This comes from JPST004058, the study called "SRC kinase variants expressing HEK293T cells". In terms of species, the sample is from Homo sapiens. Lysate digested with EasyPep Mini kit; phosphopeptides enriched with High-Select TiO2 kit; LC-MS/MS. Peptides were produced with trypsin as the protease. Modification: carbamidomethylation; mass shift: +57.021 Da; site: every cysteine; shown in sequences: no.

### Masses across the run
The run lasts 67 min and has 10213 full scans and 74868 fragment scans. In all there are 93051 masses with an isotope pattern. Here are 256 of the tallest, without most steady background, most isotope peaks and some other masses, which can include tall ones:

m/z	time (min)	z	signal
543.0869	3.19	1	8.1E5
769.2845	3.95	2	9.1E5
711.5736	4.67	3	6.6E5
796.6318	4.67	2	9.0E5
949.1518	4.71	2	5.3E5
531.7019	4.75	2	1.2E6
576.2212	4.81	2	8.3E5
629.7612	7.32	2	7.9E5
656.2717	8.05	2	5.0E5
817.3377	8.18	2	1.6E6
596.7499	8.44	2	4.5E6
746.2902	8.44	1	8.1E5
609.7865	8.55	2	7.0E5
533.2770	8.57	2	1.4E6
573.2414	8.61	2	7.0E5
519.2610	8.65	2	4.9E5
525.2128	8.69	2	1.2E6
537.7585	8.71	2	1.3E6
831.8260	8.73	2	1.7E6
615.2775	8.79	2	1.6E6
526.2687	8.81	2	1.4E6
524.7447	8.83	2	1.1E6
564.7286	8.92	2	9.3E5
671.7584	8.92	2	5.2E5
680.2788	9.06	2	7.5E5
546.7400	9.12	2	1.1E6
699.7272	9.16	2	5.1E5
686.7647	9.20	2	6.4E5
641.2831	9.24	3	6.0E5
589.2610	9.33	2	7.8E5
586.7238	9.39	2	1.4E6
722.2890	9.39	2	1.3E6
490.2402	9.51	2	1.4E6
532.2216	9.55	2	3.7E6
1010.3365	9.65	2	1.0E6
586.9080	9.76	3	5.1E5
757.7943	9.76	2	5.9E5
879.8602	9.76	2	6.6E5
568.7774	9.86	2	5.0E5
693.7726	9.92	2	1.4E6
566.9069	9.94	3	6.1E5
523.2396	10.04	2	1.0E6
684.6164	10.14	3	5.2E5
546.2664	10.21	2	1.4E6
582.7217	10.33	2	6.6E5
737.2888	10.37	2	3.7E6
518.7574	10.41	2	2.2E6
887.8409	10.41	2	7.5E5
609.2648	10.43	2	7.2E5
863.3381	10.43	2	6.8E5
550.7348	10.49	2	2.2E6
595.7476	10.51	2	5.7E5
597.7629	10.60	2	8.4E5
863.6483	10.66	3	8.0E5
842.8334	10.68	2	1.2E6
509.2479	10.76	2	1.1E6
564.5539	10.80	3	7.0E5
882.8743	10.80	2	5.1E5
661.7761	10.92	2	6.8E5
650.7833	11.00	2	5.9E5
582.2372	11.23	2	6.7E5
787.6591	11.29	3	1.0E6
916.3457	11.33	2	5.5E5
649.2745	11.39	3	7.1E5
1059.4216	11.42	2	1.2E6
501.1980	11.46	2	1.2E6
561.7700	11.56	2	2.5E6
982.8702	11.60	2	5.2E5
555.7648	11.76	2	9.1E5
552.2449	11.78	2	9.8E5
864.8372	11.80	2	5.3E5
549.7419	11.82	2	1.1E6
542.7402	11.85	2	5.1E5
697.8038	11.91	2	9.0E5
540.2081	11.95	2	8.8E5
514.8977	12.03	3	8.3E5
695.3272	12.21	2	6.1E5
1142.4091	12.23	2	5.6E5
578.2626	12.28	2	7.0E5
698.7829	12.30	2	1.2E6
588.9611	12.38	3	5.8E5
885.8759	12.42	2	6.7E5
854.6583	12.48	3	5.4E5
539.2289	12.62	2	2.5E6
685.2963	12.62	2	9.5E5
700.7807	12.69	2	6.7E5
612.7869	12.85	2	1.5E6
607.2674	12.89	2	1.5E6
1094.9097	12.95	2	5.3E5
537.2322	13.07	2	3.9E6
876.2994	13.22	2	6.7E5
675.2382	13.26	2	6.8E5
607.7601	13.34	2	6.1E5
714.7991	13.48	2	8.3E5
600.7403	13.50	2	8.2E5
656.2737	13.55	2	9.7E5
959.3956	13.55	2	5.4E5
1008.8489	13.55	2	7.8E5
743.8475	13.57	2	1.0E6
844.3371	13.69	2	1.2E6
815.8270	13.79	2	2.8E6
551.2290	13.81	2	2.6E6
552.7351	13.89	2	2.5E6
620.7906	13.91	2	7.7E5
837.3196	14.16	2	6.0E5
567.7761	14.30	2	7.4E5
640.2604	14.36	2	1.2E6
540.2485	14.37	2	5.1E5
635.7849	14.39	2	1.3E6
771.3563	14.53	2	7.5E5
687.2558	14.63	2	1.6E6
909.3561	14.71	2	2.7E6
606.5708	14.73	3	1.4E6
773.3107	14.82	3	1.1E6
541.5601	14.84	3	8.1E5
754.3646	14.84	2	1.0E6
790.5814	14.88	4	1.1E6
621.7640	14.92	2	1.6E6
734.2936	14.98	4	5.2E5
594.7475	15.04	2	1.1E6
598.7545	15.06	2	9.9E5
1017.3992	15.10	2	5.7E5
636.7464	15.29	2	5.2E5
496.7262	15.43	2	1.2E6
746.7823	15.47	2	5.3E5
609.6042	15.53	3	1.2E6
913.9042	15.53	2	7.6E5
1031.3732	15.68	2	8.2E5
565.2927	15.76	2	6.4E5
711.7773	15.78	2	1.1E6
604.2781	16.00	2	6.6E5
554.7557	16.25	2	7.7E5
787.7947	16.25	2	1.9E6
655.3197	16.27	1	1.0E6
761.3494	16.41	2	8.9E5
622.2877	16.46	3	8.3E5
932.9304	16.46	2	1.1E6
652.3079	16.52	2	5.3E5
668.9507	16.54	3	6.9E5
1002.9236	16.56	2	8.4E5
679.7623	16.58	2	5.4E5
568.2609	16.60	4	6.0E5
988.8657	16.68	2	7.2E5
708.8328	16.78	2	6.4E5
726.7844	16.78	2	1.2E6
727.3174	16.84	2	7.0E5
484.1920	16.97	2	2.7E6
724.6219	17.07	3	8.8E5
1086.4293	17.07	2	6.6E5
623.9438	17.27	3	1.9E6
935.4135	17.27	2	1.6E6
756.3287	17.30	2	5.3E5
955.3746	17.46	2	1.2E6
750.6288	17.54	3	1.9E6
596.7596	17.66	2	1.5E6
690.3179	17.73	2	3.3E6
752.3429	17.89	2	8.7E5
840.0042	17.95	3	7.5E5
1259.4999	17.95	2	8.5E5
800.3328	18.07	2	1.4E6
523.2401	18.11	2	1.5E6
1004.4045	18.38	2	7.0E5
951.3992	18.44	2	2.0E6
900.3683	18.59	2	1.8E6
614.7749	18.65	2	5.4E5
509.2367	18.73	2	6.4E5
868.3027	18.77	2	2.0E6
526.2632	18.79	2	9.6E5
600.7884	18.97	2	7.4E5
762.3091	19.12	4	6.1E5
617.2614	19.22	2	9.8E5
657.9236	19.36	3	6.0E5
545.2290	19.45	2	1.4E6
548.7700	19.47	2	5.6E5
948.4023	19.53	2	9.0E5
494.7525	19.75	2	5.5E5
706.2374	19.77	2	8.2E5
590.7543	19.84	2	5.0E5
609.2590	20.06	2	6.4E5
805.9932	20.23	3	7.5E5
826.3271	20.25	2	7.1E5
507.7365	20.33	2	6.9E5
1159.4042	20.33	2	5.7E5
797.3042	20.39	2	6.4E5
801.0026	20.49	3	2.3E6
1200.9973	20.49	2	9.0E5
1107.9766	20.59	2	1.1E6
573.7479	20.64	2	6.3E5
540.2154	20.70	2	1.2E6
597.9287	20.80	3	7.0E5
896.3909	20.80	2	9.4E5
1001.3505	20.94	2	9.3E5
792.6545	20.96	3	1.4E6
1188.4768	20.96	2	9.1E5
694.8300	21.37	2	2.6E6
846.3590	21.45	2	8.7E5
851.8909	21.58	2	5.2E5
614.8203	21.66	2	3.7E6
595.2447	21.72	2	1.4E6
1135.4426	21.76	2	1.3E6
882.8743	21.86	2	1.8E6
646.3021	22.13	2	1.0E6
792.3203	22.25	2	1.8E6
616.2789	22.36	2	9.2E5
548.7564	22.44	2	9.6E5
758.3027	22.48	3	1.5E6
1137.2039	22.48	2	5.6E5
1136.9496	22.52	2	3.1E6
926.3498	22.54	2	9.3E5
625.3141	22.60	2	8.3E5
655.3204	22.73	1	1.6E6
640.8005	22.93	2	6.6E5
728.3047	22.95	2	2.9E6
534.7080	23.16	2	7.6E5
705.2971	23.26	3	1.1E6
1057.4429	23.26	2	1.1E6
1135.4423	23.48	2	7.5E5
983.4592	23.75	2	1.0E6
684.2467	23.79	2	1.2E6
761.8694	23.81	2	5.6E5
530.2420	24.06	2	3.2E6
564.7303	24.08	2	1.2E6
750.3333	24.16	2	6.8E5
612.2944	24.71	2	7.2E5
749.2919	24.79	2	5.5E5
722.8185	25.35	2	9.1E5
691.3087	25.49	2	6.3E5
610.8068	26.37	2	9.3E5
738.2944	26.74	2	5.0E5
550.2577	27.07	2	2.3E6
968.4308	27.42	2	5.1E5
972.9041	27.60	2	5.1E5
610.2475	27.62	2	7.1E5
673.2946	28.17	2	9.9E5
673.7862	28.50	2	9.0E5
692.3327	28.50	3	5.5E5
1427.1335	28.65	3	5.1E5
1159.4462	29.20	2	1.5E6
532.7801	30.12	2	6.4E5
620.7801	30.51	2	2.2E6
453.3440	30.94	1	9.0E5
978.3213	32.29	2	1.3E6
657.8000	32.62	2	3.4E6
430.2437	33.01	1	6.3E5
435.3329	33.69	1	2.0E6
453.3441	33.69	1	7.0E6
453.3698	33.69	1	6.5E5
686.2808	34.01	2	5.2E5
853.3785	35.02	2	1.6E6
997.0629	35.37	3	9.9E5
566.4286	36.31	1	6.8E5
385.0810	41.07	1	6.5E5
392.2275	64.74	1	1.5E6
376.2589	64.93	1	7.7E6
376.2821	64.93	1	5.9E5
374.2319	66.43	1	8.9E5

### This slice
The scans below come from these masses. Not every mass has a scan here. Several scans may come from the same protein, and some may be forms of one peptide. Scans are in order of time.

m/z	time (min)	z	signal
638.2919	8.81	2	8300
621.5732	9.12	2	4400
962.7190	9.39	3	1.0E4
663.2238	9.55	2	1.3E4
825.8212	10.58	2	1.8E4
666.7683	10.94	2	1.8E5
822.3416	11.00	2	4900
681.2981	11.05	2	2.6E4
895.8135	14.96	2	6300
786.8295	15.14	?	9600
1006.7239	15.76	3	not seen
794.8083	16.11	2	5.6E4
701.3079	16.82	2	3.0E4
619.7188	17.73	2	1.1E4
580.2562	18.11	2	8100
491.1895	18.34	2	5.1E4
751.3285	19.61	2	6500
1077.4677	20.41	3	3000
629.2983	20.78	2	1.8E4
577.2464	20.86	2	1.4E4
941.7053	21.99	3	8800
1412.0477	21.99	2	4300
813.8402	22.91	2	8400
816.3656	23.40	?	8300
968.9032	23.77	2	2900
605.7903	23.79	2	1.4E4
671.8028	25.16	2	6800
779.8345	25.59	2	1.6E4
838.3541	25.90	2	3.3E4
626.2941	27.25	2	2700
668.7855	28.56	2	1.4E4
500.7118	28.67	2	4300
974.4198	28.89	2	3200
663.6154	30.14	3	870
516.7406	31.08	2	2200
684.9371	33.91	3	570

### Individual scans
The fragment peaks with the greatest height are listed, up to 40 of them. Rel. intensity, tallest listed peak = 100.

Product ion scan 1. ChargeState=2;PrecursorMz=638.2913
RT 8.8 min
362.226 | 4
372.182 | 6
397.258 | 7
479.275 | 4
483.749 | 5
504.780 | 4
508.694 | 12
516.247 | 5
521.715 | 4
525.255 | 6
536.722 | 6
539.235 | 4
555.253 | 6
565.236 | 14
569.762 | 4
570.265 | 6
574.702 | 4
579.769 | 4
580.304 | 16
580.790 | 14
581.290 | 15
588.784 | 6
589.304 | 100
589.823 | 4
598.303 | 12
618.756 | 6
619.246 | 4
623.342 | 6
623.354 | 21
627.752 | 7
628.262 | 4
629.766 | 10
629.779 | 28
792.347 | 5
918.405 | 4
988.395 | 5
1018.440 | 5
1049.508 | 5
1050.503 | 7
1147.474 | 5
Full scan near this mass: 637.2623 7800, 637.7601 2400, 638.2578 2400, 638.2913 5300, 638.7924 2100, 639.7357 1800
ID: KENNS[+79.9663]PEHLK - very strong, 99%
From: Breast cancer type 1 susceptibility protein (BRCA1, P38398)
Peak identities:
  397.26 y3
  623.35 y5
  1018.44 y8
  1147.47 y9
  372.18 b3
  508.69 b8(2+)
  565.24 b9(2+)
  1049.51 y9-98
  525.26 y9-98(2+)
  555.25 b5-98
  918.41 b8-98
  516.25 b9-98(2+)
  589.30 prec-98(2+)
  629.78 prec-17(2+)

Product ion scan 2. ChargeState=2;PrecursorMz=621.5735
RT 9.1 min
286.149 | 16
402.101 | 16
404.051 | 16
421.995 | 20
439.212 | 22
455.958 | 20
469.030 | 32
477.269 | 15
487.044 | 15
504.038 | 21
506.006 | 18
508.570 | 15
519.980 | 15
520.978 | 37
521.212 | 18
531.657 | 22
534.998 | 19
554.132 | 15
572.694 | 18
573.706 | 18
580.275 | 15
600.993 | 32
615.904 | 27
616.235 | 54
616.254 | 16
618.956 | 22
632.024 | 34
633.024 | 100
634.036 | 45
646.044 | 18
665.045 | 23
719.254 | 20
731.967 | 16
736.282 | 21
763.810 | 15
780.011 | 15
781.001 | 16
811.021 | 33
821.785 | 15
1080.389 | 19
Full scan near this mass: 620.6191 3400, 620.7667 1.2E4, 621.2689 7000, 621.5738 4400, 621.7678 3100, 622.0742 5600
ID: no confident match

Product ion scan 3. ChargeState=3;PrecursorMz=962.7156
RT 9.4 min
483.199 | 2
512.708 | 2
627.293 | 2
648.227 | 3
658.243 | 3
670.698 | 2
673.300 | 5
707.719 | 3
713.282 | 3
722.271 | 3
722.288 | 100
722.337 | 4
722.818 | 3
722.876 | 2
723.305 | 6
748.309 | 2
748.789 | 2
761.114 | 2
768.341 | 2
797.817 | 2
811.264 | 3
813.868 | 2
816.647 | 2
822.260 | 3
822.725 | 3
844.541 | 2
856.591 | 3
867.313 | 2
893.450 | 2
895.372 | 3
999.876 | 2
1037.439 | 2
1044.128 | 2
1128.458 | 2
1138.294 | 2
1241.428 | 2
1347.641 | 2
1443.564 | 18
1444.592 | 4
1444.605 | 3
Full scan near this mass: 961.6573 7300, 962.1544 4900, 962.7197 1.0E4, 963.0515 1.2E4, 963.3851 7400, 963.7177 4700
ID: no confident match

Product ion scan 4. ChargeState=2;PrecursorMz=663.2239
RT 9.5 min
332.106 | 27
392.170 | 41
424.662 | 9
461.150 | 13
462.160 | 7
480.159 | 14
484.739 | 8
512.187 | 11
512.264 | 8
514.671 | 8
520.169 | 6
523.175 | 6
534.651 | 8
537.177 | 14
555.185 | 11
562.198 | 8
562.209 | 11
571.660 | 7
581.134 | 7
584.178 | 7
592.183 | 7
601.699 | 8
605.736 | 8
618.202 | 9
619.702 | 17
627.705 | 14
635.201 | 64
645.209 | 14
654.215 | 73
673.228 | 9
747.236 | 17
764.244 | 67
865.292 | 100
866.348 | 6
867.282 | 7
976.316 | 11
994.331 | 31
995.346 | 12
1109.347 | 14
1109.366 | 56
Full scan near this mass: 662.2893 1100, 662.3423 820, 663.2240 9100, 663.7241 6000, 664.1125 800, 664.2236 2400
ID: SEDETEY[+79.9663]GCR - very strong, 99%
From: Ceramide transfer protein (CERT1, Q9Y5P4)
Peak identities:
  392.17 y3
  635.20 y4
  764.24 y5
  865.29 y6
  994.33 y7
  1109.37 y8
  555.19 y8(2+)
  619.70 y9(2+)
  332.11 b3
  461.15 b4
  562.20 b5
  976.32 y7-18
  673.23 b6-18
  654.22 prec-18(2+)

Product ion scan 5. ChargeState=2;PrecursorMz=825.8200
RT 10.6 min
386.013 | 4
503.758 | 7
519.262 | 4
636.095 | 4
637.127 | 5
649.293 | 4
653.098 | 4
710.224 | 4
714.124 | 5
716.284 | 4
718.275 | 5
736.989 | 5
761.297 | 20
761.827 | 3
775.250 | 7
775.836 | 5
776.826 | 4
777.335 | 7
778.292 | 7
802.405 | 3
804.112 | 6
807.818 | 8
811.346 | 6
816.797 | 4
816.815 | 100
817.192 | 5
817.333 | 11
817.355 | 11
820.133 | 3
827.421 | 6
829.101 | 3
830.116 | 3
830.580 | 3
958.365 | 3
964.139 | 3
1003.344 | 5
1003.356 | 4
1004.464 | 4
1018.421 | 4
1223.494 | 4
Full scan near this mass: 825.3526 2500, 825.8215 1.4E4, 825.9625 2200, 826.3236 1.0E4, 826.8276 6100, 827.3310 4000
ID: ESRY[+79.9663]EEEEEQSR - strong, 85%; ES[+79.9663]RYEEEEEQSR - very weak, 5%
From: FACT complex subunit SPT16 (SUPT16H, Q9Y5B9)
Peak identities for the leading candidate:
  519.26 y4
  777.34 y6
  761.30 y11(2+)
  1003.34 b7
  776.83 prec-98(2+)
  816.82 prec-18(2+)

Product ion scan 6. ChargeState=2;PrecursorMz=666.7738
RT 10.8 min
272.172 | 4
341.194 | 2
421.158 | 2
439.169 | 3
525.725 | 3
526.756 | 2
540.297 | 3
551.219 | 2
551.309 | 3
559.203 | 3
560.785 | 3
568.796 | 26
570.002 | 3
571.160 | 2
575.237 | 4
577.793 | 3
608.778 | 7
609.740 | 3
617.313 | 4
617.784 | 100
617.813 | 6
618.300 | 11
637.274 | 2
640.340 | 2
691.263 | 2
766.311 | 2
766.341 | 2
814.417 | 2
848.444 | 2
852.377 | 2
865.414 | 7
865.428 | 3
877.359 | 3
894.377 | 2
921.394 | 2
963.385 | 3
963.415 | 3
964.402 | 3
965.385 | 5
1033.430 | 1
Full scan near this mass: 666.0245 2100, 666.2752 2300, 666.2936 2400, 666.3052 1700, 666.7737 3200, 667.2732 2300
ID: LAES[+79.9663]REQS[+79.9663]PR - very strong, 99%
From: Phostensin (PPP1R18, Q6NYC8)
Peak identities:
  272.17 y2
  439.17 y3
  852.38 y6
  637.27 b5
  766.31 b6
  894.38 b7
  341.19 y3-98
  421.16 y3-18
  921.39 y7-98
  525.73 y8-98(2+)
  877.36 b7-17
  963.39 b8-98
  617.78 prec-98(2+)

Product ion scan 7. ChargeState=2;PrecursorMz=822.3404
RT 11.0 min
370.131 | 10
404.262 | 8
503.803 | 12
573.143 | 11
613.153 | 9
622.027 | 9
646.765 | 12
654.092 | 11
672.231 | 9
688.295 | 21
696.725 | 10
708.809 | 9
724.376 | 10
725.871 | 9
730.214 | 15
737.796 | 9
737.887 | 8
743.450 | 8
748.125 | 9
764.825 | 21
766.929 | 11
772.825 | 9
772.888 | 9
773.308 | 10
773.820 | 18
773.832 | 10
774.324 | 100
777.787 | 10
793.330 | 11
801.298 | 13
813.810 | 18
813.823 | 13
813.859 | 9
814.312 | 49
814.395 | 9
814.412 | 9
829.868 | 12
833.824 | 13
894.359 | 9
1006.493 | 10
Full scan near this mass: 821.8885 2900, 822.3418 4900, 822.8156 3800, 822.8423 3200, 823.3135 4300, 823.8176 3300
ID: unidentified

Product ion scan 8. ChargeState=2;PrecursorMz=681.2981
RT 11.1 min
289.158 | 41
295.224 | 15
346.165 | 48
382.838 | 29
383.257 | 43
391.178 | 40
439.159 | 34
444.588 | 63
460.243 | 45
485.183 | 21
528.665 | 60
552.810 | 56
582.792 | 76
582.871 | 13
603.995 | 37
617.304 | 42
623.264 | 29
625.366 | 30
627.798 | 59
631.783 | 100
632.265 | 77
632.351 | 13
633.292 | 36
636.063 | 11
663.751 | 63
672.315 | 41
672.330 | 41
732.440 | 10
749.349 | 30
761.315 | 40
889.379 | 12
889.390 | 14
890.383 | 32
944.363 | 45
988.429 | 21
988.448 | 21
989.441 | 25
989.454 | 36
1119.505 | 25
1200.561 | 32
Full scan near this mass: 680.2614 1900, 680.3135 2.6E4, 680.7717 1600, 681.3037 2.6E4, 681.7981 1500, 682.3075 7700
ID: NQMVQNENDNR - strong, 90%
From: Meiosis-specific nuclear structural protein 1 (MNS1, Q8NEH6)
Peak identities:
  289.16 y2
  761.32 y6
  889.38 y7
  988.45 y8
  1119.51 y9

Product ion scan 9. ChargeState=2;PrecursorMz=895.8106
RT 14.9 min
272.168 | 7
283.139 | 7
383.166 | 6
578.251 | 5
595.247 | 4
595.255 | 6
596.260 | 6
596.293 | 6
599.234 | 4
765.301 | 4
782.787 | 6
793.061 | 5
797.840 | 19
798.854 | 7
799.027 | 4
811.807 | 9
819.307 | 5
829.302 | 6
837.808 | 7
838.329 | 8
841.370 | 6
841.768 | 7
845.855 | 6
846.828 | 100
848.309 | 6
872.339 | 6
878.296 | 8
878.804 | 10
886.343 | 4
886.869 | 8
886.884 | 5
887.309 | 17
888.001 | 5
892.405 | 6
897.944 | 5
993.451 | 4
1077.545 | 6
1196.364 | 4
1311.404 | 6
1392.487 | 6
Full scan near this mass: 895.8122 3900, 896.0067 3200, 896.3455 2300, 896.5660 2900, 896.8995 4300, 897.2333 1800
ID: AHSSPDLDS[+79.9663]GS[+79.9663]EEDGK - weak, 60%
From: Leucine-rich repeats and immunoglobulin-like domains protein 3 (LRIG3, Q6UXM1), if the peptide is right
Peak identities:
  1196.36 y10
  1311.40 y11
  383.17 b4
  595.25 b6
  846.83 prec-98(2+)
  887.31 prec-17(2+)

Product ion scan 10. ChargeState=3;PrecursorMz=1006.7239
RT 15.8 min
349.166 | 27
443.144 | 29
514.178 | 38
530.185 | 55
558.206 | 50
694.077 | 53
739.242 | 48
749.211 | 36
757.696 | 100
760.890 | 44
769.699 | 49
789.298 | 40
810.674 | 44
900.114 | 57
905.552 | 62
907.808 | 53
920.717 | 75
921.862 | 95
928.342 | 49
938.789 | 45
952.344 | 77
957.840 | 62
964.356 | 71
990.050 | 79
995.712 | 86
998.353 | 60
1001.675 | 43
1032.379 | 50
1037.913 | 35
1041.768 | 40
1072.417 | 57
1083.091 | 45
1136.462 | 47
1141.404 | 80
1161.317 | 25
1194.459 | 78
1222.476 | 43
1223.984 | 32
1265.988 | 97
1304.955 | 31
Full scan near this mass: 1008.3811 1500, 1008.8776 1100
ID: DSGNNSGDQATEEEEGGYSCGTAESHDSK - weak, 60%
From: Trimethylguanosine synthase (TGS1, Q96RS0), if the peptide is right
Peak identities:
  349.17 y3
  921.86 y17(2+)
  1072.42 y20(2+)
  1136.46 y21(2+)
  1222.48 y23(2+)
  1265.99 y24(2+)
  928.34 b10-18

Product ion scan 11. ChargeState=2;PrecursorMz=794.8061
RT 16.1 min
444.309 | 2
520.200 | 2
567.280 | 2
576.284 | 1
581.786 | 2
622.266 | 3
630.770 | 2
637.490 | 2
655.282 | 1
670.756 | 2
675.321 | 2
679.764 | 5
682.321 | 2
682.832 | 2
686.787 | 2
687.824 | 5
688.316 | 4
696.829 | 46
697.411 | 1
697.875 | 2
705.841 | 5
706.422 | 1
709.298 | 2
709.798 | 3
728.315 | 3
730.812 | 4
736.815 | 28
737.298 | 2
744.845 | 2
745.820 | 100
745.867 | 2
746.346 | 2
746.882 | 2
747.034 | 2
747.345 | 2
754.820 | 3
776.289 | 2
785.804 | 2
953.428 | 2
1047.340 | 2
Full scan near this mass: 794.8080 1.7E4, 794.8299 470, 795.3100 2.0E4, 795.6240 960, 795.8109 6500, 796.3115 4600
ID: TES[+79.9663]GYGSESS[+79.9663]LRR - very weak, 15%; TES[+79.9663]GYGSES[+79.9663]SLRR - very weak, 15%; TESGYGS[+79.9663]ESS[+79.9663]LRR - very weak, 10%; TESGYGS[+79.9663]ES[+79.9663]SLRR - very weak, 10%
From: Ceramide transfer protein (CERT1, Q9Y5P4), if the peptide is right
Peak identities for the leading candidate:
  444.31 y3
  679.76 y11(2+)
  953.43 y8-18
  630.77 y11-98(2+)
  670.76 y11-18(2+)
  520.20 b5-98
  1047.34 b10-98
  745.82 prec-98(2+)
  785.80 prec-18(2+)

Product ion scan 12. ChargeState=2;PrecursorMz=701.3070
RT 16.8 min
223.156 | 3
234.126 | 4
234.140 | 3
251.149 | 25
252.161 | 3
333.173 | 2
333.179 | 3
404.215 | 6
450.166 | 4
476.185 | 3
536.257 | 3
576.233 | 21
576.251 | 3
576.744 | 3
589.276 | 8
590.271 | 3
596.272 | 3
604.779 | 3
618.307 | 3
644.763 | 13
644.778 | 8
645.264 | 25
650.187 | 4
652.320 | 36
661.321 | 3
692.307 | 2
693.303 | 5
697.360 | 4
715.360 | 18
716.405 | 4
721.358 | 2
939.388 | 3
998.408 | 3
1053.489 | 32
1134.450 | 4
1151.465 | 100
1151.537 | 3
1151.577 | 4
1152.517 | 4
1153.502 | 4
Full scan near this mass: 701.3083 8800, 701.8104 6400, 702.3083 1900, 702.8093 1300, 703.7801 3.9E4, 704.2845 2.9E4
ID: LHPDGS[+79.9663]PDVAGEK - very strong, 99%
From: Treslin (TICRR, Q7Z2Z1)
Peak identities:
  333.18 y3
  404.22 y4
  618.31 y6
  715.36 y7
  939.39 y9
  1151.47 y11
  576.23 y11(2+)
  644.76 y12(2+)
  251.15 b2
  450.17 b8(2+)
  998.41 b9
  697.36 y7-18
  1053.49 y11-98
  1134.45 y11-17
  589.28 b6-98
  223.16 a2
  652.32 prec-98(2+)
  692.31 prec-18(2+)

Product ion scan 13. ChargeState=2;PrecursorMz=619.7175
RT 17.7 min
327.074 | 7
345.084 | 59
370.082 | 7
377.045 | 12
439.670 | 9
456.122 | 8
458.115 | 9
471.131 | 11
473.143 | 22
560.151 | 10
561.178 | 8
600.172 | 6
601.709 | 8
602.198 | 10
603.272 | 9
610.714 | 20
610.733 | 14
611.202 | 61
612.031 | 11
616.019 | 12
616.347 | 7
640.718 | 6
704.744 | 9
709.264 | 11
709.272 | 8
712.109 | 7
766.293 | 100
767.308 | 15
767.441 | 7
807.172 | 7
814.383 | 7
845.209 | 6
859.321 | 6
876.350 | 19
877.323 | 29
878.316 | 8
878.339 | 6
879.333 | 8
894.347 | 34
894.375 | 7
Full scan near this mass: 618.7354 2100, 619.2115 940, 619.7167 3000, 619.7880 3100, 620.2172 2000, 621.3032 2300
ID: TY[+79.9663]QGSY[+79.9663]GFR - strong, 90%
From: Cellular tumor antigen p53 (TP53, P04637)
Peak identities:
  709.27 y5
  766.29 y6
  894.35 y7
  345.08 b2
  473.14 b3
  876.35 y7-18
  877.32 y7-17
  327.07 b2-18
  456.12 b3-17
  600.17 b5-17
  610.71 prec-18(2+)
  611.20 prec-17(2+)

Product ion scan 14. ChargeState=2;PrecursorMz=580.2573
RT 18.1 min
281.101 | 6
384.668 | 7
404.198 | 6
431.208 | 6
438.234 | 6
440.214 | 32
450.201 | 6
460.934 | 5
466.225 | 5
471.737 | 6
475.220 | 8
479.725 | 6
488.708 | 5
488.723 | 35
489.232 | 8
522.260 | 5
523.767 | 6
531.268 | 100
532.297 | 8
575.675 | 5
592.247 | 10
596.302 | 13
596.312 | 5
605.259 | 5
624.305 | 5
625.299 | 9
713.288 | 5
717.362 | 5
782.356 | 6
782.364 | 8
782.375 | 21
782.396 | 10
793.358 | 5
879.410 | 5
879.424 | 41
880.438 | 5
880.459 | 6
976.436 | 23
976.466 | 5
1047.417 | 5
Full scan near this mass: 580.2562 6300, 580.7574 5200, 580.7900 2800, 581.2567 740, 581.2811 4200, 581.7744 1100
ID: LS[+79.9663]PGESAYQK - strong, 90%
From: Phostensin (PPP1R18, Q6NYC8)
Peak identities:
  438.23 y3
  596.30 y5
  782.36 y7
  879.42 y8
  440.21 y8(2+)
  431.21 y8-18(2+)
  466.23 b5-98
  624.31 b7-98
  531.27 prec-98(2+)
  450.20 internal SAYQ
  605.26 internal PGESAY

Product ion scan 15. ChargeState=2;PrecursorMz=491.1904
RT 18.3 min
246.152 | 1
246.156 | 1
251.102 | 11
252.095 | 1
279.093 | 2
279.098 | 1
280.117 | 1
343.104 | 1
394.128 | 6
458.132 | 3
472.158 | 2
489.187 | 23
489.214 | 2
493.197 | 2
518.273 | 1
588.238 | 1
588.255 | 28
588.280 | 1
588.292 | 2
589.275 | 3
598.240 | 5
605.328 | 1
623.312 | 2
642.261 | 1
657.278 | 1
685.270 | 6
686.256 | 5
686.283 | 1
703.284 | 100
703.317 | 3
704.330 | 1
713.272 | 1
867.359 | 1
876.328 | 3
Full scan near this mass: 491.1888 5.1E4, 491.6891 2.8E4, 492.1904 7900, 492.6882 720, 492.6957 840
ID: DYDVY[+79.9663]AR - very strong, 99%
From: Choline-phosphate cytidylyltransferase A (PCYT1A, P49585) (or a close relative)
Peak identities:
  246.16 y2
  489.19 y3
  588.26 y4
  703.28 y5
  279.10 b2
  394.13 b3
  493.20 b4
  472.16 y3-17
  685.27 y5-18
  686.26 y5-17
  251.10 a2
  343.10 internal VY[+79.9663]
  458.13 internal DVY[+79.9663]

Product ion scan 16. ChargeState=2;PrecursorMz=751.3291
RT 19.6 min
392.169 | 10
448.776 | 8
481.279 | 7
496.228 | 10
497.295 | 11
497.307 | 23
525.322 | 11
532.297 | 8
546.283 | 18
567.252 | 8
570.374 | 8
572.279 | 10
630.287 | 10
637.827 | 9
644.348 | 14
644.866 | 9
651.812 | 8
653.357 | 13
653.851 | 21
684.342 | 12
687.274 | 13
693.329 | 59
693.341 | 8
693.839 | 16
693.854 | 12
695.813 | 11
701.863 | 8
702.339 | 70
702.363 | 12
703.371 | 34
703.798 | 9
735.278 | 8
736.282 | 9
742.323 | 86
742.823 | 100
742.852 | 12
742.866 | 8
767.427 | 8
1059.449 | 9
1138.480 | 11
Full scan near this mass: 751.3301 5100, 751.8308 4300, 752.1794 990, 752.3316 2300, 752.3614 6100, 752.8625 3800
ID: ENS[+79.9663]PVQSIRS[+79.9663]PK - weak, 60%; ENS[+79.9663]PVQS[+79.9663]IRSPK - very weak, 30%
From: Treslin (TICRR, Q7Z2Z1)
Peak identities for the leading candidate:
  546.28 y9(2+)
  735.28 b6
  448.78 y8-98(2+)
  497.30 y9-98(2+)
  637.83 y11-98(2+)
  702.34 prec-98(2+)
  742.32 prec-18(2+)
  742.82 prec-17(2+)

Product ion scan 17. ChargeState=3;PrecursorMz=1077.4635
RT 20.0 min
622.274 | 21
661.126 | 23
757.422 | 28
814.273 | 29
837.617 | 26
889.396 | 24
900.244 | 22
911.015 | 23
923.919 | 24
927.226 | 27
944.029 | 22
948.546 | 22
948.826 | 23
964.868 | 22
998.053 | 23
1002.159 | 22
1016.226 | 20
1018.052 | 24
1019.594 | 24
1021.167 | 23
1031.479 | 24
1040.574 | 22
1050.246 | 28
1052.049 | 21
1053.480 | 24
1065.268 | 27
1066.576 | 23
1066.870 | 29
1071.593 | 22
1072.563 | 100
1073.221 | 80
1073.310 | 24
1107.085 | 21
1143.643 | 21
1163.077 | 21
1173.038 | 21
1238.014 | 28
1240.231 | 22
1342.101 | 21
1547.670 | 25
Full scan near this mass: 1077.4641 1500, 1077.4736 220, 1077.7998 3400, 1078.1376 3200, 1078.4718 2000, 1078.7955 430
ID: no peptide assigned

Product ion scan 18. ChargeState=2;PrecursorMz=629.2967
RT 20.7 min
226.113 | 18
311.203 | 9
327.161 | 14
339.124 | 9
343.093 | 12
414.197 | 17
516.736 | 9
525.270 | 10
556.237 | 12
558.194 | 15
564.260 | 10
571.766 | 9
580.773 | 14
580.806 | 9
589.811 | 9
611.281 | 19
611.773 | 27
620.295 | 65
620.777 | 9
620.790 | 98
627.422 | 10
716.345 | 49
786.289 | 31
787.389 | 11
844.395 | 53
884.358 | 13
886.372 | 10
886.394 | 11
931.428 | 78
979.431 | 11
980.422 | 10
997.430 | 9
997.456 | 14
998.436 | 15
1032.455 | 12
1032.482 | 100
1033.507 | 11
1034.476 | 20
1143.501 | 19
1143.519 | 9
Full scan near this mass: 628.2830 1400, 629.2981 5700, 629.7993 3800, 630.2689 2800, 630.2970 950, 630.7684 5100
ID: PQTSGAY[+79.9663]VLNK - very strong, 99%
From: RNA-binding protein 27 (RBM27, Q9P2N5)
Peak identities:
  716.35 y5
  787.39 y6
  844.40 y7
  931.43 y8
  1032.48 y9
  516.74 y9(2+)
  580.77 y10(2+)
  327.16 b3
  414.20 b4
  884.36 b8
  997.43 b9
  1143.50 y10-17
  571.77 y10-18(2+)
  979.43 b9-18
  980.42 b9-17
  620.30 prec-18(2+)
  620.79 prec-17(2+)

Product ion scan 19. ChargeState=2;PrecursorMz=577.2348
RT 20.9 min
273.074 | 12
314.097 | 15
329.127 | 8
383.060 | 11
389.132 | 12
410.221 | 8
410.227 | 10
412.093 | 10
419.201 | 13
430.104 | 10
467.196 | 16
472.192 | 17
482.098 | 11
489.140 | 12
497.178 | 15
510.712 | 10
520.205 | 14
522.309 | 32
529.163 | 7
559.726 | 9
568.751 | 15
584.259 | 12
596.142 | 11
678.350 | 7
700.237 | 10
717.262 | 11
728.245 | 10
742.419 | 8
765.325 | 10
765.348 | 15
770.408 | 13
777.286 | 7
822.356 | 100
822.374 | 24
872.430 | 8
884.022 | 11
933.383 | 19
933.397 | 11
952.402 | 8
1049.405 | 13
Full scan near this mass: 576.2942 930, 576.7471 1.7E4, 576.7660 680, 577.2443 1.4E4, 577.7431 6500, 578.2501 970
ID: DSEGY[+79.9663]IYAR - moderate, 75%; DSEGYIY[+79.9663]AR - very weak, 15%
From: Aminoacylase-1 (ACY1, Q03154)
Peak identities for the leading candidate:
  522.31 y4
  765.33 y5
  822.36 y6
  389.13 b4
  933.38 y7-18
  467.20 y7-18(2+)
  510.71 y8-18(2+)
  314.10 b3-18
  412.09 internal EGY[+79.9663]-18
  430.10 internal EGY[+79.9663]

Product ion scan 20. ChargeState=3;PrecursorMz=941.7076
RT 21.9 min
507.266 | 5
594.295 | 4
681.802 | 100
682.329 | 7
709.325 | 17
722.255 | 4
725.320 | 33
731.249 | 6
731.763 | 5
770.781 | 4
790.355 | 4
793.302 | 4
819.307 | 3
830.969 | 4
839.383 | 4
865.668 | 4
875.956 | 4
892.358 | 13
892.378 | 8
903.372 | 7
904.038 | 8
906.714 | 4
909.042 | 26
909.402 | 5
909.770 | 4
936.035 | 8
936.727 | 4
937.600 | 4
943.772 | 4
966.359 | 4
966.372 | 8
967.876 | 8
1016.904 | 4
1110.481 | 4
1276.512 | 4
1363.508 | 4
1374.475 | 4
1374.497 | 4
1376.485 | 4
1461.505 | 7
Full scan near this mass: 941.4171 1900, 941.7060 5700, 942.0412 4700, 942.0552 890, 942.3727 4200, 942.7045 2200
ID: GTSDSSSGNVS[+79.9663]EGESPPDSQEDSFQGR - strong, 85%
From: PHD finger protein 10 (PHF10, Q8WUB8)
Peak identities:
  507.27 y4
  594.30 y5
  709.33 y6
  681.80 y12(2+)
  725.32 y13(2+)
  966.37 y17(2+)
  793.30 b9
  892.36 b10
  1374.48 b14
  1461.51 b15
  1276.51 b14-98
  1363.51 b15-98
  909.04 prec-98(3+)
  936.04 prec-17(3+)

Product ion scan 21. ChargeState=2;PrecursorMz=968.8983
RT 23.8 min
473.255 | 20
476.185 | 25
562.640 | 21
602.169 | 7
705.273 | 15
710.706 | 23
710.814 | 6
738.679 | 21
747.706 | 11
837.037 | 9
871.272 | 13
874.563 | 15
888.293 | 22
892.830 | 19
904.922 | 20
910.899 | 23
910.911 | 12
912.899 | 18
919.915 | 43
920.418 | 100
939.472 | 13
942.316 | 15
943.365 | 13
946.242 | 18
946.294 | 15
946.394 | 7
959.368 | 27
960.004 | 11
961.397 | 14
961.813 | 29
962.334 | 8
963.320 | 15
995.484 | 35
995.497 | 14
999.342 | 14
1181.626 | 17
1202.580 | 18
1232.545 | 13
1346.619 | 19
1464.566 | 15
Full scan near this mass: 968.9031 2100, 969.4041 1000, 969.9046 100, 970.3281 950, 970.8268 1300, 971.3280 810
ID: S[+79.9663]HSQAS[+79.9663]LAGPGPVDPSNR - weak, 50%; SHS[+79.9663]QAS[+79.9663]LAGPGPVDPSNR - very weak, 30%; S[+79.9663]HS[+79.9663]QASLAGPGPVDPSNR - very weak, 10%
From: Cingulin (CGN, Q9P2M7)
Peak identities for the leading candidate:
  473.26 y4
  995.50 y10
  1346.62 y13
  871.27 b7
  942.32 b8
  999.34 b9
  1464.57 b14
  919.92 prec-98(2+)

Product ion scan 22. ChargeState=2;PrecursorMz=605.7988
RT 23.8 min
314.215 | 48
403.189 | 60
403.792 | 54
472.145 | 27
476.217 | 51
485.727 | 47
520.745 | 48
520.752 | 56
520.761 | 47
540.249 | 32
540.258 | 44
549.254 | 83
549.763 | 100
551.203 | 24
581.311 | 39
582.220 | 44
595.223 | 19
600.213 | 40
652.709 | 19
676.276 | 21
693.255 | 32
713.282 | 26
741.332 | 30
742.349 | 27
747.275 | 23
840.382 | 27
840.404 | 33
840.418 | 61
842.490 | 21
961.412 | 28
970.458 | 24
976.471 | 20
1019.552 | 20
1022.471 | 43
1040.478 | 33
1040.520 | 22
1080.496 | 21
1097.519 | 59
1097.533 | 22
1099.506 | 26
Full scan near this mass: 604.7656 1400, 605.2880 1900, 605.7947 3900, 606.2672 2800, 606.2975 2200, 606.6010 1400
ID: LGAEVY[+79.9663]HTLK - very strong, 99%
From: Gamma-enolase (ENO2, P09104)
Peak identities:
  741.33 y5
  840.40 y6
  1040.48 y8
  520.75 y8(2+)
  1097.52 y9
  549.25 y9(2+)
  713.28 b6
  476.22 y7-18(2+)
  1022.47 y8-18
  540.25 y9-18(2+)
  472.15 internal EVY[+79.9663]
  595.22 internal Y[+79.9663]HTL

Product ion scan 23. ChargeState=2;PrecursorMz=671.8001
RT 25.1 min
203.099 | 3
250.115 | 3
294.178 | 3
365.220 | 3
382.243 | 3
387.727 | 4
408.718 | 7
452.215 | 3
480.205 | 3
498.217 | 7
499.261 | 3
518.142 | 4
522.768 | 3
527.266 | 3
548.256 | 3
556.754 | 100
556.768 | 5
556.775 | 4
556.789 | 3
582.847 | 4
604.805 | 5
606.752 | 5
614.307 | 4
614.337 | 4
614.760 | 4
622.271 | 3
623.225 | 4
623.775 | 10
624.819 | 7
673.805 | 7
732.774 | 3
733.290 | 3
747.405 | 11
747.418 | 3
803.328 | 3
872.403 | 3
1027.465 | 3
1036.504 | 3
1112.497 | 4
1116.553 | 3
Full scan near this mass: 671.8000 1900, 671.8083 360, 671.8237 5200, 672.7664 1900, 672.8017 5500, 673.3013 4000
ID: TEPTS[+79.9663]PTPSAFK - strong, 85%
From: Proline and serine-rich protein 1 (PROSER1, Q86XN7)
Peak identities:
  294.18 y2
  365.22 y3
  747.41 y7
  1112.50 y10
  556.75 y10(2+)
  408.72 y8-98(2+)
  498.22 b5-98
  203.10 a2

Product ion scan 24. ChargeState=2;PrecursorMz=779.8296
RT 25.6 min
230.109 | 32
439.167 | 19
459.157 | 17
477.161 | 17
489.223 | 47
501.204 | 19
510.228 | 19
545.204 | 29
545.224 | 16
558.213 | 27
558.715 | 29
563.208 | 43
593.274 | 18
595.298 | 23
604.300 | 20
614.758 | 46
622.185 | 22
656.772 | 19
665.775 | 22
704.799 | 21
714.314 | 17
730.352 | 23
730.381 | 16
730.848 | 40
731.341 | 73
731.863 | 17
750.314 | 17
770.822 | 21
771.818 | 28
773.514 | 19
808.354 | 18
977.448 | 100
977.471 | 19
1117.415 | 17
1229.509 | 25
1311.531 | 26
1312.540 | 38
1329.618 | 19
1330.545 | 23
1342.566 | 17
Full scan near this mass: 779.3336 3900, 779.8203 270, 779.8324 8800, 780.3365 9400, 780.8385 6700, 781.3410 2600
ID: S[+79.9663]HTSEGAHLDITPN - very weak, 25%; SHTS[+79.9663]EGAHLDITPN - very weak, 5%
From: Protein NDRG1 (NDRG1, Q92597), if the peptide is right
Peak identities for the leading candidate:
  622.19 b5
  558.21 b10(2+)
  614.76 b11(2+)
  1311.53 b12-18
  704.80 b13-18(2+)
  730.85 prec-98(2+)
  770.82 prec-18(2+)
  558.72 b10(2+) isotope
  1312.54 b12-18 isotope

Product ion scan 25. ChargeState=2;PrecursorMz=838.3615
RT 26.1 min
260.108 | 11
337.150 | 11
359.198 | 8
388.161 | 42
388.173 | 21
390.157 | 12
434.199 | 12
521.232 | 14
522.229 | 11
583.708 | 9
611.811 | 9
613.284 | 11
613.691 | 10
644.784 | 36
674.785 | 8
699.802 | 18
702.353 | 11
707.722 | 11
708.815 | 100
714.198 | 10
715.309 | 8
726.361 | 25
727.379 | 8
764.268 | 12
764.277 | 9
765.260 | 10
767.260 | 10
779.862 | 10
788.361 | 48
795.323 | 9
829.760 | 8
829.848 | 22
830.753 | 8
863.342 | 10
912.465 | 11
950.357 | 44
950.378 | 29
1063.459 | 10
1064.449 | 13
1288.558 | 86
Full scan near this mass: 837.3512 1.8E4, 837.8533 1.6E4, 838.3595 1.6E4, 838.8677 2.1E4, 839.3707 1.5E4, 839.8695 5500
ID: MQQPQISVY[+79.9663]SGSDR - very strong, 99%
From: Polyhomeotic-like protein 3 (PHC3, Q8NDX5)
Peak identities:
  434.20 y4
  521.23 y5
  764.27 y6
  863.34 y7
  950.36 y8
  1063.46 y9
  1288.56 y11
  644.78 y11(2+)
  708.82 y12(2+)
  260.11 b2
  388.16 b3
  613.28 b5
  726.36 b6
  912.47 b8
  699.80 y12-18(2+)
  829.85 prec-17(2+)

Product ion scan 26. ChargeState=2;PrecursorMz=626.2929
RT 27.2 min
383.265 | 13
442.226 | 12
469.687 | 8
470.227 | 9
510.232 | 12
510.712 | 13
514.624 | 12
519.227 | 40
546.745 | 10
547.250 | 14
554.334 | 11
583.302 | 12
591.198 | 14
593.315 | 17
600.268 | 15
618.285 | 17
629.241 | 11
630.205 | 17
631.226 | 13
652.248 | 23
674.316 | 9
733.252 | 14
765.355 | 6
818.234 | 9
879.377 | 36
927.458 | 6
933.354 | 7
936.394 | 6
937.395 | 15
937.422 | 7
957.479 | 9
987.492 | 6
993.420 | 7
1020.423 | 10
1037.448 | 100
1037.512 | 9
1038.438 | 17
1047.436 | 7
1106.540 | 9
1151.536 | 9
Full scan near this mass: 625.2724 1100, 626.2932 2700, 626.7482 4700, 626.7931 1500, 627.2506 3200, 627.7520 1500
ID: TITGNIY[+79.9663]YAR - weak, 50%; TITGNIYY[+79.9663]AR - weak, 40%
From: Protein FAM83D (FAM83D, Q9H4H8)
Peak identities for the leading candidate:
  652.25 y4
  879.38 y6
  936.39 y7
  1037.45 y8
  519.23 y8(2+)
  1020.42 y8-17
  510.71 y8-17(2+)
  470.23 b5-17
  583.30 b6-17

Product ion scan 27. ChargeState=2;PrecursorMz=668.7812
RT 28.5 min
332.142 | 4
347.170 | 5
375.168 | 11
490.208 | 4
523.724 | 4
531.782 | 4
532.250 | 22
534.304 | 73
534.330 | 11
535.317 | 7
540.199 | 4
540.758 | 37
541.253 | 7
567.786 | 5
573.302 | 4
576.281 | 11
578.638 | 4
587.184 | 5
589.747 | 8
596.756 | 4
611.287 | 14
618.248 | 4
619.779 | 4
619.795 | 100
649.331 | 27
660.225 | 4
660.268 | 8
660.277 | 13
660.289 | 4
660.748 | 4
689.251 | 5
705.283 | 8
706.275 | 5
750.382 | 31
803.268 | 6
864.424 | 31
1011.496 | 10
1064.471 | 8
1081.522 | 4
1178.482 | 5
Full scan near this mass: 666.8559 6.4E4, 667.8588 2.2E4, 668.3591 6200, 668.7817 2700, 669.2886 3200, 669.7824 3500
ID: SAS[+79.9663]FNTDPYVR - very strong, 99%
From: Protein argonaute-2 (AGO2, Q9UKV8)
Peak identities:
  534.30 y4
  649.33 y5
  750.38 y6
  864.42 y7
  1011.50 y8
  1178.48 y9
  589.75 y9(2+)
  587.18 b5
  803.27 b7
  540.76 y9-98(2+)
  576.28 y10-98(2+)
  375.17 b4-98
  705.28 b7-98
  1064.47 b10-98
  619.80 prec-98(2+)
  660.27 prec-17(2+)

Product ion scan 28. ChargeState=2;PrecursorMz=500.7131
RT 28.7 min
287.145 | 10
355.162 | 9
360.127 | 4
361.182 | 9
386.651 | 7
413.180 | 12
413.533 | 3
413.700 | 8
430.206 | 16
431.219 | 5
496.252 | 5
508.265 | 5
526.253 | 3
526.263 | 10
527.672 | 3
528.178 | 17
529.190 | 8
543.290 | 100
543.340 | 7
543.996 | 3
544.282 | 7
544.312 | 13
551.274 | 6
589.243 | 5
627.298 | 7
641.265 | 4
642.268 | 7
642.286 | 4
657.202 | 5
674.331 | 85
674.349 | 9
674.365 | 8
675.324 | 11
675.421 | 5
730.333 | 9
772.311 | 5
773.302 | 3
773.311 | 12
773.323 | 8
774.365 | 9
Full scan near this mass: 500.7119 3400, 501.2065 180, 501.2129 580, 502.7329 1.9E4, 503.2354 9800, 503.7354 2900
ID: DLMLS[+79.9663]GER - very strong, 99%
From: Breast cancer type 1 susceptibility protein (BRCA1, P38398)
Peak identities:
  361.18 y3
  528.18 y4
  641.27 y5
  772.31 y6
  386.65 y6(2+)
  430.21 y4-98
  543.29 y5-98
  674.33 y6-98

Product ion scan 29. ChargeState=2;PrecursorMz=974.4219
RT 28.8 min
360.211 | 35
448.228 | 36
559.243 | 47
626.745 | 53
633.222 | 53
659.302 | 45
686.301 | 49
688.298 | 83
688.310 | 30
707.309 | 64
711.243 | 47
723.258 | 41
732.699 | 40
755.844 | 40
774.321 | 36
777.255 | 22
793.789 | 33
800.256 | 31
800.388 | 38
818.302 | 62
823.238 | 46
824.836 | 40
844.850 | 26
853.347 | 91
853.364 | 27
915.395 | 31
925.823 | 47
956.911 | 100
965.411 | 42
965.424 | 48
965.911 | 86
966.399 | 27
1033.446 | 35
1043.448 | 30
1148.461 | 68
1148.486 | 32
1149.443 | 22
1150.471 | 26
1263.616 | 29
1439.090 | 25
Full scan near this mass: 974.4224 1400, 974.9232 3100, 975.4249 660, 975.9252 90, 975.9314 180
ID: IEGSGDQIDTY[+79.9663]ELSGGAR - weak, 60%; IEGSGDQIDTYELS[+79.9663]GGAR - very weak, 30%
From: Dynamin-1 (DNM1, Q05193)
Peak identities for the leading candidate:
  1033.45 y9
  1148.46 y10
  824.84 y15(2+)
  853.36 y16(2+)
  559.24 b6
  800.39 b8
  915.40 b9
  686.30 y12-18(2+)
  844.85 y16-17(2+)
  965.41 prec-18(2+)
  965.91 prec-17(2+)

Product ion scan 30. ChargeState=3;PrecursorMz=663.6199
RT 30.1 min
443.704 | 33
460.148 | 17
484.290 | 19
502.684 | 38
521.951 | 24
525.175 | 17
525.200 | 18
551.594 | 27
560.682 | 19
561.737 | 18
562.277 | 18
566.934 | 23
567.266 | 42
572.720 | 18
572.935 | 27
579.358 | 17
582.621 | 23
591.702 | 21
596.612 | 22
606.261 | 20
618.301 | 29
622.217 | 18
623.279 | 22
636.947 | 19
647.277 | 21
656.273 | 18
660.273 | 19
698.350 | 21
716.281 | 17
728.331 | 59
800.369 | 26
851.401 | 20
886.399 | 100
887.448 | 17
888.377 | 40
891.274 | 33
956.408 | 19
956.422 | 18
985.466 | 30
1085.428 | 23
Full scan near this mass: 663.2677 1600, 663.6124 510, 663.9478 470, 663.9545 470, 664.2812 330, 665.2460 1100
ID: SSSM[+15.9949]SS[+79.9663]IDLVSASDDVHR - weak, 45%; S[+79.9663]SSM[+15.9949]SSIDLVSASDDVHR - very weak, 15%; SSSM[+15.9949]S[+79.9663]SIDLVSASDDVHR - very weak, 10%; SSS[+79.9663]M[+15.9949]SSIDLVSASDDVHR - very weak, 10%
From: Ceramide transfer protein (CERT1, Q9Y5P4), if the peptide is right
Peak identities for the leading candidate:
  728.33 y6
  886.40 y8
  443.70 y8(2+)
  985.47 y9
  891.27 b8
  698.35 y13-98(2+)
  1085.43 b10-18

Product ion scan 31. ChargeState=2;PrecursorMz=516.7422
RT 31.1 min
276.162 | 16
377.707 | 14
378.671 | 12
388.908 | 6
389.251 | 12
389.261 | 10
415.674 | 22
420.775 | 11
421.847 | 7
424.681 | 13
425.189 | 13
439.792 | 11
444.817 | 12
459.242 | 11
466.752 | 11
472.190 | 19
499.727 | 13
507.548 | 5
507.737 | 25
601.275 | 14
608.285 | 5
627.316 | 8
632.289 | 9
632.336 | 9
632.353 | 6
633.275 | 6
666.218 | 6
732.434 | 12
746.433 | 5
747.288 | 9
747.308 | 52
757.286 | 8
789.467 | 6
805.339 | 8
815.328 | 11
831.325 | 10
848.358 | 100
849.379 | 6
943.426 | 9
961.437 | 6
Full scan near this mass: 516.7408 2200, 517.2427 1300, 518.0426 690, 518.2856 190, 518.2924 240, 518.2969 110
ID: ALTDY[+79.9663]ITR - very strong, 99%
From: A-kinase anchor protein 9 (AKAP9, Q99996)
Peak identities:
  276.16 y2
  389.25 y3
  632.29 y4
  747.31 y5
  848.36 y6
  424.68 y6(2+)
  961.44 y7
  831.33 y6-17
  415.67 y6-18(2+)
  943.43 y7-18
  507.74 prec-18(2+)

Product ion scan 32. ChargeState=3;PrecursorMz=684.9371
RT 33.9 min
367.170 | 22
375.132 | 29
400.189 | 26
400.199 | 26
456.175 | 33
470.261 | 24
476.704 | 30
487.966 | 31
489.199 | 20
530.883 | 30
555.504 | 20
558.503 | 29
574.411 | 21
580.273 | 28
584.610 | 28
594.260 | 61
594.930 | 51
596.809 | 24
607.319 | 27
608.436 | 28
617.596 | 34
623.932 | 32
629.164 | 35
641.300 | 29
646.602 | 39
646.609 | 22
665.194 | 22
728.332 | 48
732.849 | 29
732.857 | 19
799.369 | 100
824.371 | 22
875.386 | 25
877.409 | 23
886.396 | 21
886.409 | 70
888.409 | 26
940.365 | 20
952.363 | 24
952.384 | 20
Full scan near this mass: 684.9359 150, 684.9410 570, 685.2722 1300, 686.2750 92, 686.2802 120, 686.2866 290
ID: S[+79.9663]SSMS[+79.9663]SIDLVSASDDVHR - very weak, 15%; S[+79.9663]SSMSS[+79.9663]IDLVSASDDVHR - very weak, 15%; SS[+79.9663]SMSS[+79.9663]IDLVSASDDVHR - very weak, 10%; SS[+79.9663]SMS[+79.9663]SIDLVSASDDVHR - very weak, 10%
From: Ceramide transfer protein (CERT1, Q9Y5P4), if the peptide is right
Peak identities for the leading candidate:
  641.30 y5
  728.33 y6
  799.37 y7
  400.19 y7(2+)
  886.40 y8
  375.13 b4-98
  629.16 b6-98

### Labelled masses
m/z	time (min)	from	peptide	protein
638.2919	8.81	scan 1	KENNS[+79.9663]PEHLK	BRCA1
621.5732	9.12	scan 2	not assigned	-
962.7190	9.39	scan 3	not assigned	-
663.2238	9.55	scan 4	SEDETEY[+79.9663]GCR	CERT1
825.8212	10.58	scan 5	ESRY[+79.9663]EEEEEQSR (site uncertain)	SUPT16H
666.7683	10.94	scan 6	LAES[+79.9663]REQS[+79.9663]PR	PPP1R18
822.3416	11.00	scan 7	not assigned	-
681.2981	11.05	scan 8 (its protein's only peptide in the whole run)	NQMVQNENDNR	MNS1 (rests on one peptide)
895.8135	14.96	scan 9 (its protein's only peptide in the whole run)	AHSSPDLDS[+79.9663]GS[+79.9663]EEDGK (uncertain)	LRIG3, if the peptide is right (rests on one peptide)
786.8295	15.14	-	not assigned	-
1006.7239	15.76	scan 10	DSGNNSGDQATEEEEGGYSCGTAESHDSK (uncertain)	TGS1, if the peptide is right
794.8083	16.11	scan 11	TES[+79.9663]GYGSESS[+79.9663]LRR (only a guess)	CERT1, if the peptide is right
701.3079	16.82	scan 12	LHPDGS[+79.9663]PDVAGEK	TICRR
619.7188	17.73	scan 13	TY[+79.9663]QGSY[+79.9663]GFR	TP53
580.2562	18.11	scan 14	LS[+79.9663]PGESAYQK	PPP1R18
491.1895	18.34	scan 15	DYDVY[+79.9663]AR	PCYT1A (or a close relative)
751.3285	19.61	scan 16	ENS[+79.9663]PVQSIRS[+79.9663]PK (site uncertain)	TICRR
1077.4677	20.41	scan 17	not assigned	-
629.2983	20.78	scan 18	PQTSGAY[+79.9663]VLNK	RBM27
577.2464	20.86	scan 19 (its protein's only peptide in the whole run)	DSEGY[+79.9663]IYAR (site uncertain)	ACY1 (rests on one peptide)
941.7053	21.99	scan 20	GTSDSSSGNVS[+79.9663]EGESPPDSQEDSFQGR	PHF10
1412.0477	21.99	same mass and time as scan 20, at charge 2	GTSDSSSGNVS[+79.9663]EGESPPDSQEDSFQGR	PHF10
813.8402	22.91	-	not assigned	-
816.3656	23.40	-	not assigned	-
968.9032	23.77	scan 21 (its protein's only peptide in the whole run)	S[+79.9663]HSQAS[+79.9663]LAGPGPVDPSNR (site uncertain)	CGN (rests on one peptide)
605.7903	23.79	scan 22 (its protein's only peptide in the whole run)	LGAEVY[+79.9663]HTLK	ENO2 (rests on one peptide)
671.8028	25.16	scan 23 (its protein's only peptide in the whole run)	TEPTS[+79.9663]PTPSAFK	PROSER1 (rests on one peptide)
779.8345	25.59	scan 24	S[+79.9663]HTSEGAHLDITPN (only a guess)	NDRG1, if the peptide is right
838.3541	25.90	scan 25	MQQPQISVY[+79.9663]SGSDR	PHC3
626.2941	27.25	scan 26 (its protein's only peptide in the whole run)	TITGNIY[+79.9663]YAR (site uncertain)	FAM83D (rests on one peptide)
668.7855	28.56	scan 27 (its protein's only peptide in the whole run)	SAS[+79.9663]FNTDPYVR	AGO2 (rests on one peptide)
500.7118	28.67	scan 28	DLMLS[+79.9663]GER	BRCA1
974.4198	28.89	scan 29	IEGSGDQIDTY[+79.9663]ELSGGAR (site uncertain)	DNM1
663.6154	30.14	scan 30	SSSM[+15.9949]SS[+79.9663]IDLVSASDDVHR (only a guess)	CERT1, if the peptide is right
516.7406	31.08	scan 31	ALTDY[+79.9663]ITR	AKAP9
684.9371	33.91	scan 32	S[+79.9663]SSMS[+79.9663]SIDLVSASDDVHR (only a guess)	CERT1, if the peptide is right

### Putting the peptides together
- Scans 1 and 28: 2 peptides of Breast cancer type 1 susceptibility protein (BRCA1, P38398). These scans cover residues 110-119 and 749-756 of its 1863 residues.
- Scans 6 and 14: 2 peptides of Phostensin (PPP1R18, Q6NYC8). These scans cover residues 206-215 and 223-232 of its 613 residues.
- Scans 12 and 16: 2 peptides of Treslin (TICRR, Q7Z2Z1). These scans cover residues 594-606 and 1055-1066 of its 1910 residues.